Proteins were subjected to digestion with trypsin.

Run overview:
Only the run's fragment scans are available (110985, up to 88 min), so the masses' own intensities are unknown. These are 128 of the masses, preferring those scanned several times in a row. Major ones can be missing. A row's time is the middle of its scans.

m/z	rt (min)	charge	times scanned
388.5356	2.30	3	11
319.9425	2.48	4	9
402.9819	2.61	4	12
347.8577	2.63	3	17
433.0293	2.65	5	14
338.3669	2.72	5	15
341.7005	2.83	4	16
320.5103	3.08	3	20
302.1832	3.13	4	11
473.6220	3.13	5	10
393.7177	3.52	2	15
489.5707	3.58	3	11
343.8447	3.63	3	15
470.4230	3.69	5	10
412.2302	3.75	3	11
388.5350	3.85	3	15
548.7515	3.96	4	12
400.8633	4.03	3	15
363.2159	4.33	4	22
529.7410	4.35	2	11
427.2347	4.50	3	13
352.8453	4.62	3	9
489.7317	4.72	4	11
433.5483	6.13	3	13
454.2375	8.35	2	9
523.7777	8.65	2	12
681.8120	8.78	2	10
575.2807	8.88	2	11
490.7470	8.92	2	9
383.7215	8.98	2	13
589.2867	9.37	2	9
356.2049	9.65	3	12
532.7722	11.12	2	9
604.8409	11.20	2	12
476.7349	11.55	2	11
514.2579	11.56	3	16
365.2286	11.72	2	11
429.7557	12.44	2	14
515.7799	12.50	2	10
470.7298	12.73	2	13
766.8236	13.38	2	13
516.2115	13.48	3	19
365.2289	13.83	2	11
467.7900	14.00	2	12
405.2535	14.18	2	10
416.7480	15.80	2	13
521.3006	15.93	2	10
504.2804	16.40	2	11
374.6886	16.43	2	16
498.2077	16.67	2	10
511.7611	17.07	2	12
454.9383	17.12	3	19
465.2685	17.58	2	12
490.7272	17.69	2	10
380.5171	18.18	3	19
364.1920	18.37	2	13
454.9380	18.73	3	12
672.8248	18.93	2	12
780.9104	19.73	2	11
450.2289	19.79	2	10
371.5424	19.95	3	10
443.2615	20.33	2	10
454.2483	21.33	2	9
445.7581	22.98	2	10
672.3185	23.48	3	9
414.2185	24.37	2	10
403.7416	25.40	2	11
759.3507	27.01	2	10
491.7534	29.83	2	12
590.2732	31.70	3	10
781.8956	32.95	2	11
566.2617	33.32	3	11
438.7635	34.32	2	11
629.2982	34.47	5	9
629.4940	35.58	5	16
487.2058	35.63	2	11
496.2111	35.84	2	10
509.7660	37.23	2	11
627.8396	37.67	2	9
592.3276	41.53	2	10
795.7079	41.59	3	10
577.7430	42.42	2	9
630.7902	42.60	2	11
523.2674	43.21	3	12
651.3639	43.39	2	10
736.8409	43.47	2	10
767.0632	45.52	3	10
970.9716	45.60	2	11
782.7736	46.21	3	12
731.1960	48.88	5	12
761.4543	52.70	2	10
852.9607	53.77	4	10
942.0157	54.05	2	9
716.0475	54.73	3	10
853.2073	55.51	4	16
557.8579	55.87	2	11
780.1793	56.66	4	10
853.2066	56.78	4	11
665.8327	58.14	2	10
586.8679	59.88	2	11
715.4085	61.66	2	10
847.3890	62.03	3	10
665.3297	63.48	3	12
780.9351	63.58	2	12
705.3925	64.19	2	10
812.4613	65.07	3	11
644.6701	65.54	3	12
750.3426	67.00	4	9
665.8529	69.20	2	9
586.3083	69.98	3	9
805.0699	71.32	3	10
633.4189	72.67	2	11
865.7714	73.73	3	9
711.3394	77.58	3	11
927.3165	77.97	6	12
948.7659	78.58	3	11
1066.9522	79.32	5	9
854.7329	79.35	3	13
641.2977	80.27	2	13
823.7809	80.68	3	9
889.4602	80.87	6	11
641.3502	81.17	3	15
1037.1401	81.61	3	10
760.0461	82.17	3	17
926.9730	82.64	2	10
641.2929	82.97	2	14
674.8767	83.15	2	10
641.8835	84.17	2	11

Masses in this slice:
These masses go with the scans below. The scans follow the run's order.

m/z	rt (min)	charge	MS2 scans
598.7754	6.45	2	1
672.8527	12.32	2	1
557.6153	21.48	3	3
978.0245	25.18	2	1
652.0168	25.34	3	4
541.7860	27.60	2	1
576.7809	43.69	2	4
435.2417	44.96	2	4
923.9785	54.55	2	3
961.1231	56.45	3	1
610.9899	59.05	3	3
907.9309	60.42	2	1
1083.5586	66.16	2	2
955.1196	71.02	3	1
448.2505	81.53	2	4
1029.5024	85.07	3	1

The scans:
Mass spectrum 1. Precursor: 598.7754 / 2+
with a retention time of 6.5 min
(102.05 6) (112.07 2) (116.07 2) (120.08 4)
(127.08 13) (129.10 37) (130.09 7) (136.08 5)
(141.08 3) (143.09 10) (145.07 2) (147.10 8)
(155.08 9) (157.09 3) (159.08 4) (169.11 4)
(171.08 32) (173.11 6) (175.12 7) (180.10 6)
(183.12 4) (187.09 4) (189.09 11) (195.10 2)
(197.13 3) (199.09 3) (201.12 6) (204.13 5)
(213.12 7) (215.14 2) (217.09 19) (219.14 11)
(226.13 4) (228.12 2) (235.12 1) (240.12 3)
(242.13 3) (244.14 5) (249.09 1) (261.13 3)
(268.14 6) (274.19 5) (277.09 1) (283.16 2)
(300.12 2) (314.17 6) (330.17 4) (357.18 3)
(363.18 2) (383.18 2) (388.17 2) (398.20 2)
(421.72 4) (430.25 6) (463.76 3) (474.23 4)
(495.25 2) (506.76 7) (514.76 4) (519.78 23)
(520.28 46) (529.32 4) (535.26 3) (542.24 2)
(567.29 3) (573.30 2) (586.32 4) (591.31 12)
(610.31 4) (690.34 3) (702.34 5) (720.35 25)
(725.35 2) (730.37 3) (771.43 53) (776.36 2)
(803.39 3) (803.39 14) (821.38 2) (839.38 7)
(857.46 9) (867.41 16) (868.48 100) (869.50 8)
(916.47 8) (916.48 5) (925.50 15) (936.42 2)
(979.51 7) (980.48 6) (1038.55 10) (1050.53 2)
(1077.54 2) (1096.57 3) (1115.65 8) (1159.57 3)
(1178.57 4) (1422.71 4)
Rank 1: SELM[Oxidation]ETSEVR
Confidence in the match: probable, 85%
Could also be: another sequence or form - unlikely, 15%
Peaks accounted for:
102.05  E immonium
175.12  y1
189.09  a2
274.19  y2
330.17  b3
573.30  y5-H2O
591.31  y5
702.34  y6-H2O
720.35  y6
803.39  y7-CH4SO
916.47  y8-CH4SO
980.48  y8

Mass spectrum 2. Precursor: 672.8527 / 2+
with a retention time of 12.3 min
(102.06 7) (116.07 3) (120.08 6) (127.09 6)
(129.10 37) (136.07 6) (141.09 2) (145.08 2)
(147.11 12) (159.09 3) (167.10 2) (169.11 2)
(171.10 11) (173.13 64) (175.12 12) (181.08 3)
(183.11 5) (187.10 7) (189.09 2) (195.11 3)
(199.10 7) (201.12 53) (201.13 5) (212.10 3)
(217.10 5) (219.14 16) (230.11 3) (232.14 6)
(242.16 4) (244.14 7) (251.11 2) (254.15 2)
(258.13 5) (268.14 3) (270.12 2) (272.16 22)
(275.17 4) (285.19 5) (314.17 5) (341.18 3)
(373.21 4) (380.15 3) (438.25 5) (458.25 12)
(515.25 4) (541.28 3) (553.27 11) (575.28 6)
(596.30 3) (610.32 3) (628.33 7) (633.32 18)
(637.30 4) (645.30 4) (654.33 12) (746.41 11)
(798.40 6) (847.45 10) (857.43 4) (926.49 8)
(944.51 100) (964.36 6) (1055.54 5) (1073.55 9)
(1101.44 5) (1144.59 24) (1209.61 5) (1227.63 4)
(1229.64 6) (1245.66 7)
Rank 1: SIAEPTLTQEQK
Confidence in the match: confident, 99%
Peaks accounted for:
102.06  E immonium
183.11  b2-H2O
212.10  int. TQ-H2O
230.11  int. TQ
254.15  b3-H2O
272.16  b3
275.17  y2
314.17  int. IAE
515.25  y4-NH3
633.32  y5
746.41  y6
847.45  y7
926.49  y8-H2O
944.51  y8
1055.54  y9-H2O
1073.55  y9
1144.59  y10

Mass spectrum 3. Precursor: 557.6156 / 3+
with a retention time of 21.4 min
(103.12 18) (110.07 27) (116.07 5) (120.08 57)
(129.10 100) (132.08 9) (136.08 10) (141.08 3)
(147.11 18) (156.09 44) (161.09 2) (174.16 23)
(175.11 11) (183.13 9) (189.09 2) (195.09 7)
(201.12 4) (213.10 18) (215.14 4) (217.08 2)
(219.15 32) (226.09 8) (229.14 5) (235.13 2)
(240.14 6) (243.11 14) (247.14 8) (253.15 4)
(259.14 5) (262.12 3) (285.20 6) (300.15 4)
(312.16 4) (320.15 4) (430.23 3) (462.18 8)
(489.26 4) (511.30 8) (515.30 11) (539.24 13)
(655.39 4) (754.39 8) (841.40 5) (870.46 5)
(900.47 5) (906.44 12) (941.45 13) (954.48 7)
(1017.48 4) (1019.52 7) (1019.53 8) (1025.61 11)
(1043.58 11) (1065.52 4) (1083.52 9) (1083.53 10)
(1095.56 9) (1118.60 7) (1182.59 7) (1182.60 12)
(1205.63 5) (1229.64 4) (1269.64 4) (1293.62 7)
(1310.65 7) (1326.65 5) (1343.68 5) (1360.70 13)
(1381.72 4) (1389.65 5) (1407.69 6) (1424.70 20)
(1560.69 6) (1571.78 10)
Rank 1: VFNQVEIRPEM[Oxidation]VGH
Confidence in the match: likely, 80%
Could also be: VFNQVEIRP[Oxidation]EMVGH - unlikely, 15%
Fragments explained for the first candidate:
110.07  H immonium
120.08  F immonium
195.09  y2-H2O
219.15  a2
229.14  b2-H2O
247.14  b2
312.16  y3
841.40  y7
954.48  y8
1019.53  y9-CH4SO
1065.52  y9-H2O
1083.52  y9
1118.60  y10-CH4SO
1182.59  y10
1293.62  y11-NH3
1310.65  y11
1360.70  y12-CH4SO
1424.70  y12
1571.78  y13

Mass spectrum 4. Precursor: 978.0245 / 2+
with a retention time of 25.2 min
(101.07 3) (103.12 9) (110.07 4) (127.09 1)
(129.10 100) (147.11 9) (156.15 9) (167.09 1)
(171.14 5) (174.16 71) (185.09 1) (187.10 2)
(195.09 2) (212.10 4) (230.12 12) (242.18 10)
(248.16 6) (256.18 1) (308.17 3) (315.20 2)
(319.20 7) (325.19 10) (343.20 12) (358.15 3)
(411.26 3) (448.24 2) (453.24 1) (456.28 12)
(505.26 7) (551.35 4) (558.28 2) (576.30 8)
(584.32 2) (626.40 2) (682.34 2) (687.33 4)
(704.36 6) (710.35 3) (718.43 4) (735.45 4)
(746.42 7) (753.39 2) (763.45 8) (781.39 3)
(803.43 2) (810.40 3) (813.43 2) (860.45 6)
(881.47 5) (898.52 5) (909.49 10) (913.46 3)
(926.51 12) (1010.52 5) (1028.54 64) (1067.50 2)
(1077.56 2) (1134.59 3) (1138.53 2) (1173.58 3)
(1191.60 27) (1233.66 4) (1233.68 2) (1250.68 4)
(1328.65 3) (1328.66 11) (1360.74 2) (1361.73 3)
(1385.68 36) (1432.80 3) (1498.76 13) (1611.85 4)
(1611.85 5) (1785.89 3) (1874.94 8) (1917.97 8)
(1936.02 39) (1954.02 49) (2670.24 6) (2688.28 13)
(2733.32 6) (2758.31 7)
Rank 1: QTILIGHYPAGVQAGEATK as its M+1 isotope
Confidence in the match: confident, 99%
Peaks accounted for:
101.07  a1
110.07  H immonium
129.10  y1-H2O
147.11  y1
167.09  int. GH-CO
195.09  int. GH
212.10  b2-H2O
248.16  y2
315.20  a3
319.20  y3
325.19  b3-H2O
343.20  b3
358.15  int. GHY
448.24  y4
453.24  int. PAGVQ
456.28  b4
505.26  y5
551.35  b5-H2O
576.30  y6
626.40  b6
687.33  y7-NH3
704.36  y7
735.45  a7
746.42  b7-NH3
763.45  b7
803.43  y8
860.45  y9
898.52  a8
909.49  b8-NH3
913.46  y10-H2O
926.51  b8
1010.52  y11-H2O
1028.54  y11
1077.56  b10-NH3
1134.59  b11-NH3
1173.58  y12-H2O
1191.60  y12
1233.66  b12-NH3
1250.68  b12
1328.66  y13
1360.74  b13-H2O
1361.73  b13-NH3
1385.68  y14
1498.76  y15
1611.85  y16

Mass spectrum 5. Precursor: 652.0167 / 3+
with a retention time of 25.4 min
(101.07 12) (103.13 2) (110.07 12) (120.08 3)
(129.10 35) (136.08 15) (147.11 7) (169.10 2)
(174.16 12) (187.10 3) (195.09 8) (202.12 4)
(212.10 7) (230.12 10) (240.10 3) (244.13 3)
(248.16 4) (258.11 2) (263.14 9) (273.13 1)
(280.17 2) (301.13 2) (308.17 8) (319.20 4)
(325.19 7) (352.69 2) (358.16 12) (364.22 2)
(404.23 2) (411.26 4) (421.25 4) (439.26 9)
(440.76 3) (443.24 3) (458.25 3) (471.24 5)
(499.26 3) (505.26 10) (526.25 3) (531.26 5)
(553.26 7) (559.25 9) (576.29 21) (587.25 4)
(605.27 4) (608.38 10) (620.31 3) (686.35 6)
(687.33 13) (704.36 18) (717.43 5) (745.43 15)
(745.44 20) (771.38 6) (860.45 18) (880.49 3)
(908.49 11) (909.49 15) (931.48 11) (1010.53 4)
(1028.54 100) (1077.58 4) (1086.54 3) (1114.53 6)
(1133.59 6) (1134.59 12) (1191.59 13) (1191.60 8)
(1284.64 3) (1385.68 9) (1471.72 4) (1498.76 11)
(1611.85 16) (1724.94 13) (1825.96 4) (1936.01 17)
Rank 1: QTILIGHYPAGVQAGEATK
Confidence in the match: confident, 99%
Peaks accounted for:
101.07  a1
110.07  H immonium
136.08  Y immonium
147.11  y1
169.10  int. PA
195.09  int. GH
202.12  a2
212.10  b2-H2O
240.10  int. AGE-H2O
244.13  y5-H2O++
248.16  y2
258.11  int. AGE
273.13  int. HY-CO
301.13  int. HY
319.20  y3
325.19  b3-H2O
352.69  y7++
421.25  int. LIGH
439.26  b4-NH3
471.24  int. IGHY
505.26  y5
576.29  y6
608.38  b6-H2O
686.35  y7-H2O
687.33  y7-NH3
704.36  y7
745.44  b7-H2O
860.45  y9
908.49  b8-H2O
909.49  b8-NH3
931.48  y10
1010.53  y11-H2O
1028.54  y11
1077.58  b10-NH3
1134.59  b11-NH3
1191.60  y12
1385.68  y14
1498.76  y15
1611.85  y16
1724.94  y17
1825.96  y18

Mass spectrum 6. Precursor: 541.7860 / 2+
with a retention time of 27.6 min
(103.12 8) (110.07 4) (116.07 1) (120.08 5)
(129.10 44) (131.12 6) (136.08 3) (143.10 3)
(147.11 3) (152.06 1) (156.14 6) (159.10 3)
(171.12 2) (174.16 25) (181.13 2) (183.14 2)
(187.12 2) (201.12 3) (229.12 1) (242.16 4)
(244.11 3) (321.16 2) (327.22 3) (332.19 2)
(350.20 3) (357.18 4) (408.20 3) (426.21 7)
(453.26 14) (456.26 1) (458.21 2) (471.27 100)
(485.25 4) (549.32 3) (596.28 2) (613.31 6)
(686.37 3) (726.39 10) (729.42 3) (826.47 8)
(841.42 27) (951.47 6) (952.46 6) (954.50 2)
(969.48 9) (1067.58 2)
Rank 1: IQDIQFYR
Confidence in the match: confident, 99%
Peaks accounted for:
120.08  F immonium
136.08  Y immonium
357.18  b3
485.25  y3
596.28  y4-NH3
613.31  y4
726.39  y5
841.42  y6
951.47  y7-H2O
952.46  y7-NH3
969.48  y7

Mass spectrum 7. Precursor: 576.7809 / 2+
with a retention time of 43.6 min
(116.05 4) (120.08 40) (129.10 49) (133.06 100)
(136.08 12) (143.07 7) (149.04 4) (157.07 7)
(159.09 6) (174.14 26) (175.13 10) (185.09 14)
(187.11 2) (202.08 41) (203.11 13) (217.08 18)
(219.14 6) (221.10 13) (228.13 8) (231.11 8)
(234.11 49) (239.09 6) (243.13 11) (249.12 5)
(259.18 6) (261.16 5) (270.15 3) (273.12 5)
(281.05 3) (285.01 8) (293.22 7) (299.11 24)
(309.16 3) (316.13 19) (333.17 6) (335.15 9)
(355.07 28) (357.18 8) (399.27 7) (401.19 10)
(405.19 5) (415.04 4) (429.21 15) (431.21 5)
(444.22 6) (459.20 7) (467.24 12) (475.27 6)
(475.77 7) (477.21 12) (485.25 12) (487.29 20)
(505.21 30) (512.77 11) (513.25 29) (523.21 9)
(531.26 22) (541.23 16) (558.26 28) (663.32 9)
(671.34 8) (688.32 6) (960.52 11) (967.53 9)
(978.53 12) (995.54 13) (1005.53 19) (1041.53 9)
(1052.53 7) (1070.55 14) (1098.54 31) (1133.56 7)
Rank 1: NSNIELFTTN
Confidence in the match: confident, 99%
Peaks accounted for:
120.08  F immonium
133.06  y1
202.08  b2
217.08  y2-NH3
234.11  y2
316.13  b3
335.15  y3
429.21  b4
541.23  b5-NH3
558.26  b5
671.34  b6

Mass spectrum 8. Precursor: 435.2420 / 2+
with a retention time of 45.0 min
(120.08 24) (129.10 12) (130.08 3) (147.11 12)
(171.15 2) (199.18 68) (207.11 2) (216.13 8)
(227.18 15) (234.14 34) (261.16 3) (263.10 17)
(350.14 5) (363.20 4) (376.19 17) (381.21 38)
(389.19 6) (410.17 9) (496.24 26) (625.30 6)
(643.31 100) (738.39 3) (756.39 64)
Rank 1: ILFDFSK
Confidence in the match: confident, 99%
Peaks accounted for:
120.08  F immonium
129.10  y1-H2O
147.11  y1
199.18  a2
216.13  y2-H2O
227.18  b2
234.14  y2
261.16  int. LF
263.10  int. FD
350.14  int. DFS
363.20  y3-H2O
376.19  int. LFD
381.21  y3
410.17  int. FDF
496.24  y4
625.30  y5-H2O
643.31  y5
738.39  y6-H2O
756.39  y6

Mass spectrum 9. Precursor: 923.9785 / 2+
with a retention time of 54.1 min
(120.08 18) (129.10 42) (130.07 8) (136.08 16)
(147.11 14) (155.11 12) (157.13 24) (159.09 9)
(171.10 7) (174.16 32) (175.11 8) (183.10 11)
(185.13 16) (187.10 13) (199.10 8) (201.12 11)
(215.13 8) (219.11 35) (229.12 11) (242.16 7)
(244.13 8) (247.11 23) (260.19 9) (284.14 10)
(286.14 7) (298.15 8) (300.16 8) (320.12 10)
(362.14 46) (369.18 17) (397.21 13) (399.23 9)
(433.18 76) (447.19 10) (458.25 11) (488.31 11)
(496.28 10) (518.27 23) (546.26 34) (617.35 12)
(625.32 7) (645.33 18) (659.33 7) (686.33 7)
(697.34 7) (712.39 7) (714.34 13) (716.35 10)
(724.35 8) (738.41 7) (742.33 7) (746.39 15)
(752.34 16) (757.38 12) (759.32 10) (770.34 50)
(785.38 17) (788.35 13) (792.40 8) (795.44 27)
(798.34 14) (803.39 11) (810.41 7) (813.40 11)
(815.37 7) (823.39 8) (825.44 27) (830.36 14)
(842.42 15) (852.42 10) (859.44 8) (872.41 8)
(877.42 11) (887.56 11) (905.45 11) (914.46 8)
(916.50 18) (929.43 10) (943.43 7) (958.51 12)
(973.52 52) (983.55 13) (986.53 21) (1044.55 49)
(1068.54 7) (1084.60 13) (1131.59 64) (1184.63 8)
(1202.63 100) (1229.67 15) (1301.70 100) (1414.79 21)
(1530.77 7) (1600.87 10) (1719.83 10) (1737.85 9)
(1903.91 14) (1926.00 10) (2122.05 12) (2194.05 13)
Rank 1: M[Oxidation]VDAIVASAGGIEEDIIK
Confidence in the match: confident, 99%
Peaks accounted for:
147.11  y1
185.13  int. AI
219.11  a2
247.11  b2
260.19  y2
286.14  int. VDA
300.16  int. DAI
362.14  b3
369.18  b4-CH4SO
433.18  b4
488.31  y4
518.27  a5
546.26  b5
617.35  y5
645.33  b6
716.35  b7
746.39  y6
785.38  b8-H2O
792.40  y16-NH3++
803.39  b8
916.50  y8
973.52  y9
1044.55  y10
1131.59  y11
1184.63  y12-H2O
1202.63  y12
1301.70  y13
1414.79  y14
1600.87  y16

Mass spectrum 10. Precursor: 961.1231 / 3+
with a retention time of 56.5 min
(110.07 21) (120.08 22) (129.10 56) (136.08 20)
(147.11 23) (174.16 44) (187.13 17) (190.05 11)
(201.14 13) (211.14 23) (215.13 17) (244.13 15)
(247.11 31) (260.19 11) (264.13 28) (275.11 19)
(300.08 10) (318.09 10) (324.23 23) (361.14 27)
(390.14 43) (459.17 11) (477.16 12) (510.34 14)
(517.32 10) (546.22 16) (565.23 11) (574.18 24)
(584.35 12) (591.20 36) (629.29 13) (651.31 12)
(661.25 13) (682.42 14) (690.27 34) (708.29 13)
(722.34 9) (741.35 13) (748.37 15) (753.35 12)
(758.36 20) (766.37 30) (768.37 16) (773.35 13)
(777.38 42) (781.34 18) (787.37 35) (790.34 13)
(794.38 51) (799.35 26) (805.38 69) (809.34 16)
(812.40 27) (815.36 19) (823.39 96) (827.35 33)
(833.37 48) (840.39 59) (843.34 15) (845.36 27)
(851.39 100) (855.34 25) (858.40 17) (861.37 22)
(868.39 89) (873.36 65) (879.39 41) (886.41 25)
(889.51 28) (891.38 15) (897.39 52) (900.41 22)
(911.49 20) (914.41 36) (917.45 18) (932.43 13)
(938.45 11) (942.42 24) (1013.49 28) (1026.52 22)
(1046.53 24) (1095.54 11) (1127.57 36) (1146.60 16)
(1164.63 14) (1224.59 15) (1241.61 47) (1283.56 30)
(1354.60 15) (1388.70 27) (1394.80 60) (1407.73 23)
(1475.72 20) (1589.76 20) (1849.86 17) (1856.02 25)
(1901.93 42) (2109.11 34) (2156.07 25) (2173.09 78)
Rank 1: QYDSDVPLLLM[Oxidation]NSFNTDNDTAHLIK as its M+1 isotope
Confidence in the match: likely, 80%
Could also be: QYDSDVPLLLM[Oxidation]N[Deamidated]SFNTDNDTAHLIK - unlikely, 10%
Fragments explained for the first candidate:
110.07  H immonium
120.08  F immonium
136.08  Y immonium
260.19  y2
264.13  a2
300.08  int. DSD-H2O
318.09  int. DSD
324.23  int. PLL
390.14  b3-NH3
477.16  b4-NH3
510.34  y4
584.35  int. PLLLM[Oxidation]
591.20  b5-H2O
682.42  y6
690.27  b6-H2O
708.29  b6
900.41  b8-H2O
911.49  y8
1013.49  b9-H2O
1026.52  y9
1127.57  y10
1224.59  y11-NH3
1241.61  y11
1388.70  y12
1475.72  y13
1589.76  y14
1849.86  y16
2109.11  y19-CH4SO
2156.07  y19-NH3
2173.09  y19

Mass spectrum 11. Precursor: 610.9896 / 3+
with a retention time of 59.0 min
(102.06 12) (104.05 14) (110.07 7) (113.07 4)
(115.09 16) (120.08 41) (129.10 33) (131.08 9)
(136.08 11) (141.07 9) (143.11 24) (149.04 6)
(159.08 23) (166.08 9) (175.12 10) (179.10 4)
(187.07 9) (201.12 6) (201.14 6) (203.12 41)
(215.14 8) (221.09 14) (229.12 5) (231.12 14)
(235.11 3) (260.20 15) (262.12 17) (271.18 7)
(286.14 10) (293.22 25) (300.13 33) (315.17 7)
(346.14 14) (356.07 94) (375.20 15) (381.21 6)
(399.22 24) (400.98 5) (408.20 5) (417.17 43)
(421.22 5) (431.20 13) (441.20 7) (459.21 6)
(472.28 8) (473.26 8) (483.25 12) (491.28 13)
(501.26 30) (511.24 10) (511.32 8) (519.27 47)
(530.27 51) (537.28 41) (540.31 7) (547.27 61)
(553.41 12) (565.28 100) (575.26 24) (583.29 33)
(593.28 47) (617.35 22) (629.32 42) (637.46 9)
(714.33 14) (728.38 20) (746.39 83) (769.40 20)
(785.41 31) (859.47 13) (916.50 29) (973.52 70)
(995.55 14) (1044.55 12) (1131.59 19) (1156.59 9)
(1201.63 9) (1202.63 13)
Against scan 9, this peptide measures about 16.00 Da lighter. Shared peaks include that scan's y2, y5, y6, y8, y9, y10, y11 and y12. Moved by the same mass: scan 9's b2 to 231.12, b3 to 346.14, b5 to 530.27, b6 to 629.32.
Rank 1: MVDAIVASAGGIEEDIIK
Confidence in the match: confident, 99%
Peaks accounted for:
102.06  E immonium
104.05  M immonium
203.12  a2
231.12  b2
260.20  y2
286.14  int. VDA
346.14  b3
399.22  int. VDAI
530.27  b5
617.35  y5
629.32  b6
728.38  y6-H2O
746.39  y6
769.40  b8-H2O
859.47  y7
916.50  y8
973.52  y9
1044.55  y10
1131.59  y11
1202.63  y12

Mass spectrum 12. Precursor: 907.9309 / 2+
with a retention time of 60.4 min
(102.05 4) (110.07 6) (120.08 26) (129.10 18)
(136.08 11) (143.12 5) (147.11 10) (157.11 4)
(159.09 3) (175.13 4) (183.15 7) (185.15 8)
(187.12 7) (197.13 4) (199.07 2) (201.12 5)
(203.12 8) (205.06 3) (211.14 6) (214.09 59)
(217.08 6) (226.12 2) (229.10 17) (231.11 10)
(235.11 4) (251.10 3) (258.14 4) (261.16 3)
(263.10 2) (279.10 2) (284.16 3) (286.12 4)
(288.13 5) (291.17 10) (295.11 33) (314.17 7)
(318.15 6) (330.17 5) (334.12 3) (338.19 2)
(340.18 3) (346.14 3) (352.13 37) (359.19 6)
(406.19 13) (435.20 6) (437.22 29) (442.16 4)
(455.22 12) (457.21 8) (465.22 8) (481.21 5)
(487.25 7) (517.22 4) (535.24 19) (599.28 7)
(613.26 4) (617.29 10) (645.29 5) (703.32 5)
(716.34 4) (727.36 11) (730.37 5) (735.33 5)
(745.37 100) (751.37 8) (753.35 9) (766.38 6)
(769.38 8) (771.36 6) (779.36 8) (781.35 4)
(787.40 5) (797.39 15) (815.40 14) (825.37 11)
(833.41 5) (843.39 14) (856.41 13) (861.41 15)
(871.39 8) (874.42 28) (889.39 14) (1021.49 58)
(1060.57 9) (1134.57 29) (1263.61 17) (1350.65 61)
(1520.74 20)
Rank 1: FM[Oxidation]GISEIFEPIEDGSK
Confidence in the match: confident, 99%
Peaks accounted for:
102.05  E immonium
120.08  F immonium
129.10  y1-H2O
199.07  int. SE-H2O
201.12  int. IS
205.06  int. M[Oxidation]G
217.08  int. SE
231.11  b2-CH4SO
261.16  int. IF
288.13  b3-CH4SO
291.17  y3
295.11  b2
318.15  int. M[Oxidation]GI
330.17  int. ISE
334.12  b3-H2O
340.18  int. EPI
352.13  b3
406.19  y4
437.22  a4
455.22  int. PIED
465.22  b4
487.25  int. IFEP
517.22  y5-H2O
535.24  y5
617.29  b6-CH4SO
727.36  y7-H2O
730.37  b7-CH4SO
745.37  y7
856.41  y8-H2O
874.42  y8
1021.49  y9
1134.57  y10
1263.61  y11
1350.65  y12
1520.74  y14

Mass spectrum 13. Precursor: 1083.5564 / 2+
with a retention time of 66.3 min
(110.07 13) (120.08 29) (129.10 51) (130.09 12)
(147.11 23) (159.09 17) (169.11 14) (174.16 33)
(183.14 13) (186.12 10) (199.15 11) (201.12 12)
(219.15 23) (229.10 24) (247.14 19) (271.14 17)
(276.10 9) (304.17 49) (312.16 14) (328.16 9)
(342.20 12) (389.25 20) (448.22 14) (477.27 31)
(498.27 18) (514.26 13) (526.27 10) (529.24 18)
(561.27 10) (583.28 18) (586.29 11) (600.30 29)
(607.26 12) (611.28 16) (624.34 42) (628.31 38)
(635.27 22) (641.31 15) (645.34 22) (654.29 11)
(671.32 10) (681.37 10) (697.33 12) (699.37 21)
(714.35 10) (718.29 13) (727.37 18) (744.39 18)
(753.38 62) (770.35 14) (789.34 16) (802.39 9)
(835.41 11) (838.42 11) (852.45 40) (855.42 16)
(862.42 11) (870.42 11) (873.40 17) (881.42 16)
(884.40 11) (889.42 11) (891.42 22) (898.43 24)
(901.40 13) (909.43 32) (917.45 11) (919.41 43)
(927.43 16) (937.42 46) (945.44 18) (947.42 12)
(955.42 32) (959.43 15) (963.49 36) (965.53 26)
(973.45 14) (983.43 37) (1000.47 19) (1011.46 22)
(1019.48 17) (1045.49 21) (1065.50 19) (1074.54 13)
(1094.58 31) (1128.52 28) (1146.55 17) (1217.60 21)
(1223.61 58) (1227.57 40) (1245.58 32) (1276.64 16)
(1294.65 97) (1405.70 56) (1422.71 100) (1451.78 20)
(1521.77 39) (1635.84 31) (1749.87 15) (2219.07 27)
Rank 1: VFGLNNVQAEELVEFSSGVK
Confidence in the match: confident, 99%
Peaks accounted for:
120.08  F immonium
129.10  y1-H2O
130.09  y1-NH3
147.11  y1
219.15  a2
247.14  b2
304.17  b3
328.16  int. NNV
477.27  y5
514.26  b5-NH3
624.34  y6
628.31  b6-NH3
645.34  b6
727.37  b7-NH3
744.39  b7
753.38  y7
835.41  y8-NH3
852.45  y8
965.53  y9
1074.54  precursor-H2O++
1094.58  y10
1223.61  y11
1276.64  y12-H2O
1294.65  y12
1405.70  y13-NH3
1422.71  y13
1521.77  y14
1635.84  y15
1749.87  y16

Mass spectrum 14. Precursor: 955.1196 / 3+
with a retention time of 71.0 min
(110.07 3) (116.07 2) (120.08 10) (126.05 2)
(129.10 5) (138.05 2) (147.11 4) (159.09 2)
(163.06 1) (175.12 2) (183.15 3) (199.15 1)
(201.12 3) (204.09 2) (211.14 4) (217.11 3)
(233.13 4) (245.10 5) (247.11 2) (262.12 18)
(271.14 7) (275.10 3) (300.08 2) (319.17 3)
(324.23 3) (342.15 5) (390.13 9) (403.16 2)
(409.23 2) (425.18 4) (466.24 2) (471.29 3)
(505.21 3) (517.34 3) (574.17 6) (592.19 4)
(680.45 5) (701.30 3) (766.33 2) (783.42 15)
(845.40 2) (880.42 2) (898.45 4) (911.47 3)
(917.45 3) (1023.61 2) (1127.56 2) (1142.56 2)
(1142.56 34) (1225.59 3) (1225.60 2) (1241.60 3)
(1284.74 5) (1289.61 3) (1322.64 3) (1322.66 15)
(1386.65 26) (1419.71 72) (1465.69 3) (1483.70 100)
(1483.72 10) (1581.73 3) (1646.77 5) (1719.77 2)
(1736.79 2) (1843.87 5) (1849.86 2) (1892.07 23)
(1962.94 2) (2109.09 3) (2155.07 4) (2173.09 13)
Rank 1: [Gln->pyro-Glu]-QYDSDVPLLLM[Oxidation]NSFNTDNDTAHLIK
Confidence in the match: probable, 90%
Peaks accounted for:
110.07  H immonium
120.08  F immonium
247.11  a2
275.10  b2
390.13  b3
574.17  b5-H2O
592.19  b5
1127.56  b10
1241.60  y11
1719.77  b15-NH3
1736.79  b15
1849.86  y16
1962.94  y17
2109.09  y19-CH4SO
2155.07  y19-H2O
2173.09  y19
Probable co-eluting peptide: FNYPPM[Oxidation]PFDGFLFGSR (2+), giving y1 175.12, b2 262.12, y3 319.17, b3 425.18, y4 466.24, y7 783.42, y10 1142.56, y12 1386.65, y13 1483.70, y14 1646.77

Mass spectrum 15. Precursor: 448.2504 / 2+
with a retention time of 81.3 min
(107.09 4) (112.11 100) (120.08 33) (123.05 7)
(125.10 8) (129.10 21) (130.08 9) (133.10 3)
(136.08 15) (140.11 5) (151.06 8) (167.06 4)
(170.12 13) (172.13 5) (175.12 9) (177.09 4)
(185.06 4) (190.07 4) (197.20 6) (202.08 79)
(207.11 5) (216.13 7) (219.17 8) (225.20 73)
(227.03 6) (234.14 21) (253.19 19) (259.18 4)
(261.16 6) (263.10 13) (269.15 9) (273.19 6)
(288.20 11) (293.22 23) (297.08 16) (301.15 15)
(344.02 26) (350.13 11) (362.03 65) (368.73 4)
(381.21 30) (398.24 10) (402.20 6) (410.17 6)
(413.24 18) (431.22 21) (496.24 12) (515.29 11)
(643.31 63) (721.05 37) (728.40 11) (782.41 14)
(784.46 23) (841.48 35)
Relative to scan 8, the neutral mass is about 26.02 Da heavier. The peaks in common include scan 8's y2, y3, y4 and y5. Moved by the same mass: scan 8's b2 to 253.19.
Rank 1: [Delta:H(2)C(2)]-ILFDFSK
Confidence in the match: possible, 50%
Could also be: another sequence or form - possible, 50%
Peaks accounted for:
112.11  a1
120.08  F immonium
129.10  y1-H2O
140.11  b1
216.13  y2-H2O
225.20  a2
234.14  y2
253.19  b2
350.13  int. DFS
381.21  y3
410.17  int. FDF
496.24  y4
515.29  b4
643.31  y5

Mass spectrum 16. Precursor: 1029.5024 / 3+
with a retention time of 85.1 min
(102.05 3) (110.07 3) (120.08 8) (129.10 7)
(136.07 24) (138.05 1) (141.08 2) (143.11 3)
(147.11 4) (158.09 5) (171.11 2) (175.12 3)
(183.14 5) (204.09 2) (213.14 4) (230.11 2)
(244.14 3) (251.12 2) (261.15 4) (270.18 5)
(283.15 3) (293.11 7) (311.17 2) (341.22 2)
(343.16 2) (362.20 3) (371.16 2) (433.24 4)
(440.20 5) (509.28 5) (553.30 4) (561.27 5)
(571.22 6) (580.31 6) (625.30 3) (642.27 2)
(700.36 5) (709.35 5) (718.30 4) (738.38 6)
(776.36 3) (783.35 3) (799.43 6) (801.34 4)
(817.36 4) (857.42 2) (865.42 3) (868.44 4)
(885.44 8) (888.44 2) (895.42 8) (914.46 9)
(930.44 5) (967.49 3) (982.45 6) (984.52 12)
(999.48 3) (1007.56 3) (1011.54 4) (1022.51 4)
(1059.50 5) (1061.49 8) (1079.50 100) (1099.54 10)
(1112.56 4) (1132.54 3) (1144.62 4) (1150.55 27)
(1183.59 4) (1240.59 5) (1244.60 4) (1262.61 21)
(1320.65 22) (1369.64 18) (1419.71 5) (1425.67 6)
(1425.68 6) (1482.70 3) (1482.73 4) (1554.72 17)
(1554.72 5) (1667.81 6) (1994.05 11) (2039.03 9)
Rank 1: NAPGGVELFVDYYEIVGLAPSGEEAFTNK
Confidence in the match: confident, 99%
Peaks accounted for:
102.05  E immonium
120.08  F immonium
129.10  y1-H2O
136.07  Y immonium
147.11  y1
158.09  a2
171.11  int. GL
270.18  int. IVG
293.11  int. YE
311.17  int. PGGV
341.22  int. VGLA
362.20  y3
371.16  int. PSGE
509.28  y4
553.30  int. PGGVEL
580.31  y5
625.30  b7
709.35  y6
738.38  b8
885.44  b9
895.42  y8
967.49  b10-NH3
982.45  y9
984.52  b10
1061.49  y10-H2O
1079.50  y10
1099.54  b11
1132.54  y11-H2O
1150.55  y11
1244.60  b12-H2O
1262.61  b12
1320.65  y13
1419.71  y14
1425.67  b13
1554.72  b14
1667.81  b15

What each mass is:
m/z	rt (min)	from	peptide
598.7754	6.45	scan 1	SELM[Oxidation]ETSEVR
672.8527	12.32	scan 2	SIAEPTLTQEQK
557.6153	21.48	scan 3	VFNQVEIRPEM[Oxidation]VGH (site uncertain)
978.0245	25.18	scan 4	QTILIGHYPAGVQAGEATK as its M+1 isotope
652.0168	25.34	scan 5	QTILIGHYPAGVQAGEATK
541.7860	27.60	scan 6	IQDIQFYR
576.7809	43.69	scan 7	NSNIELFTTN
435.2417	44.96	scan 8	ILFDFSK
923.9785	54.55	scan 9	M[Oxidation]VDAIVASAGGIEEDIIK
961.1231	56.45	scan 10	QYDSDVPLLLM[Oxidation]NSFNTDNDTAHLIK as its M+1 isotope (uncertain)
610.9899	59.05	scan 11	MVDAIVASAGGIEEDIIK
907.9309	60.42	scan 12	FM[Oxidation]GISEIFEPIEDGSK
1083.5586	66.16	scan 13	VFGLNNVQAEELVEFSSGVK
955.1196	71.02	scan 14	[Gln->pyro-Glu]-QYDSDVPLLLM[Oxidation]NSFNTDNDTAHLIK
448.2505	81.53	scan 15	[Delta:H(2)C(2)]-ILFDFSK (uncertain)
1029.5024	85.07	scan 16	NAPGGVELFVDYYEIVGLAPSGEEAFTNK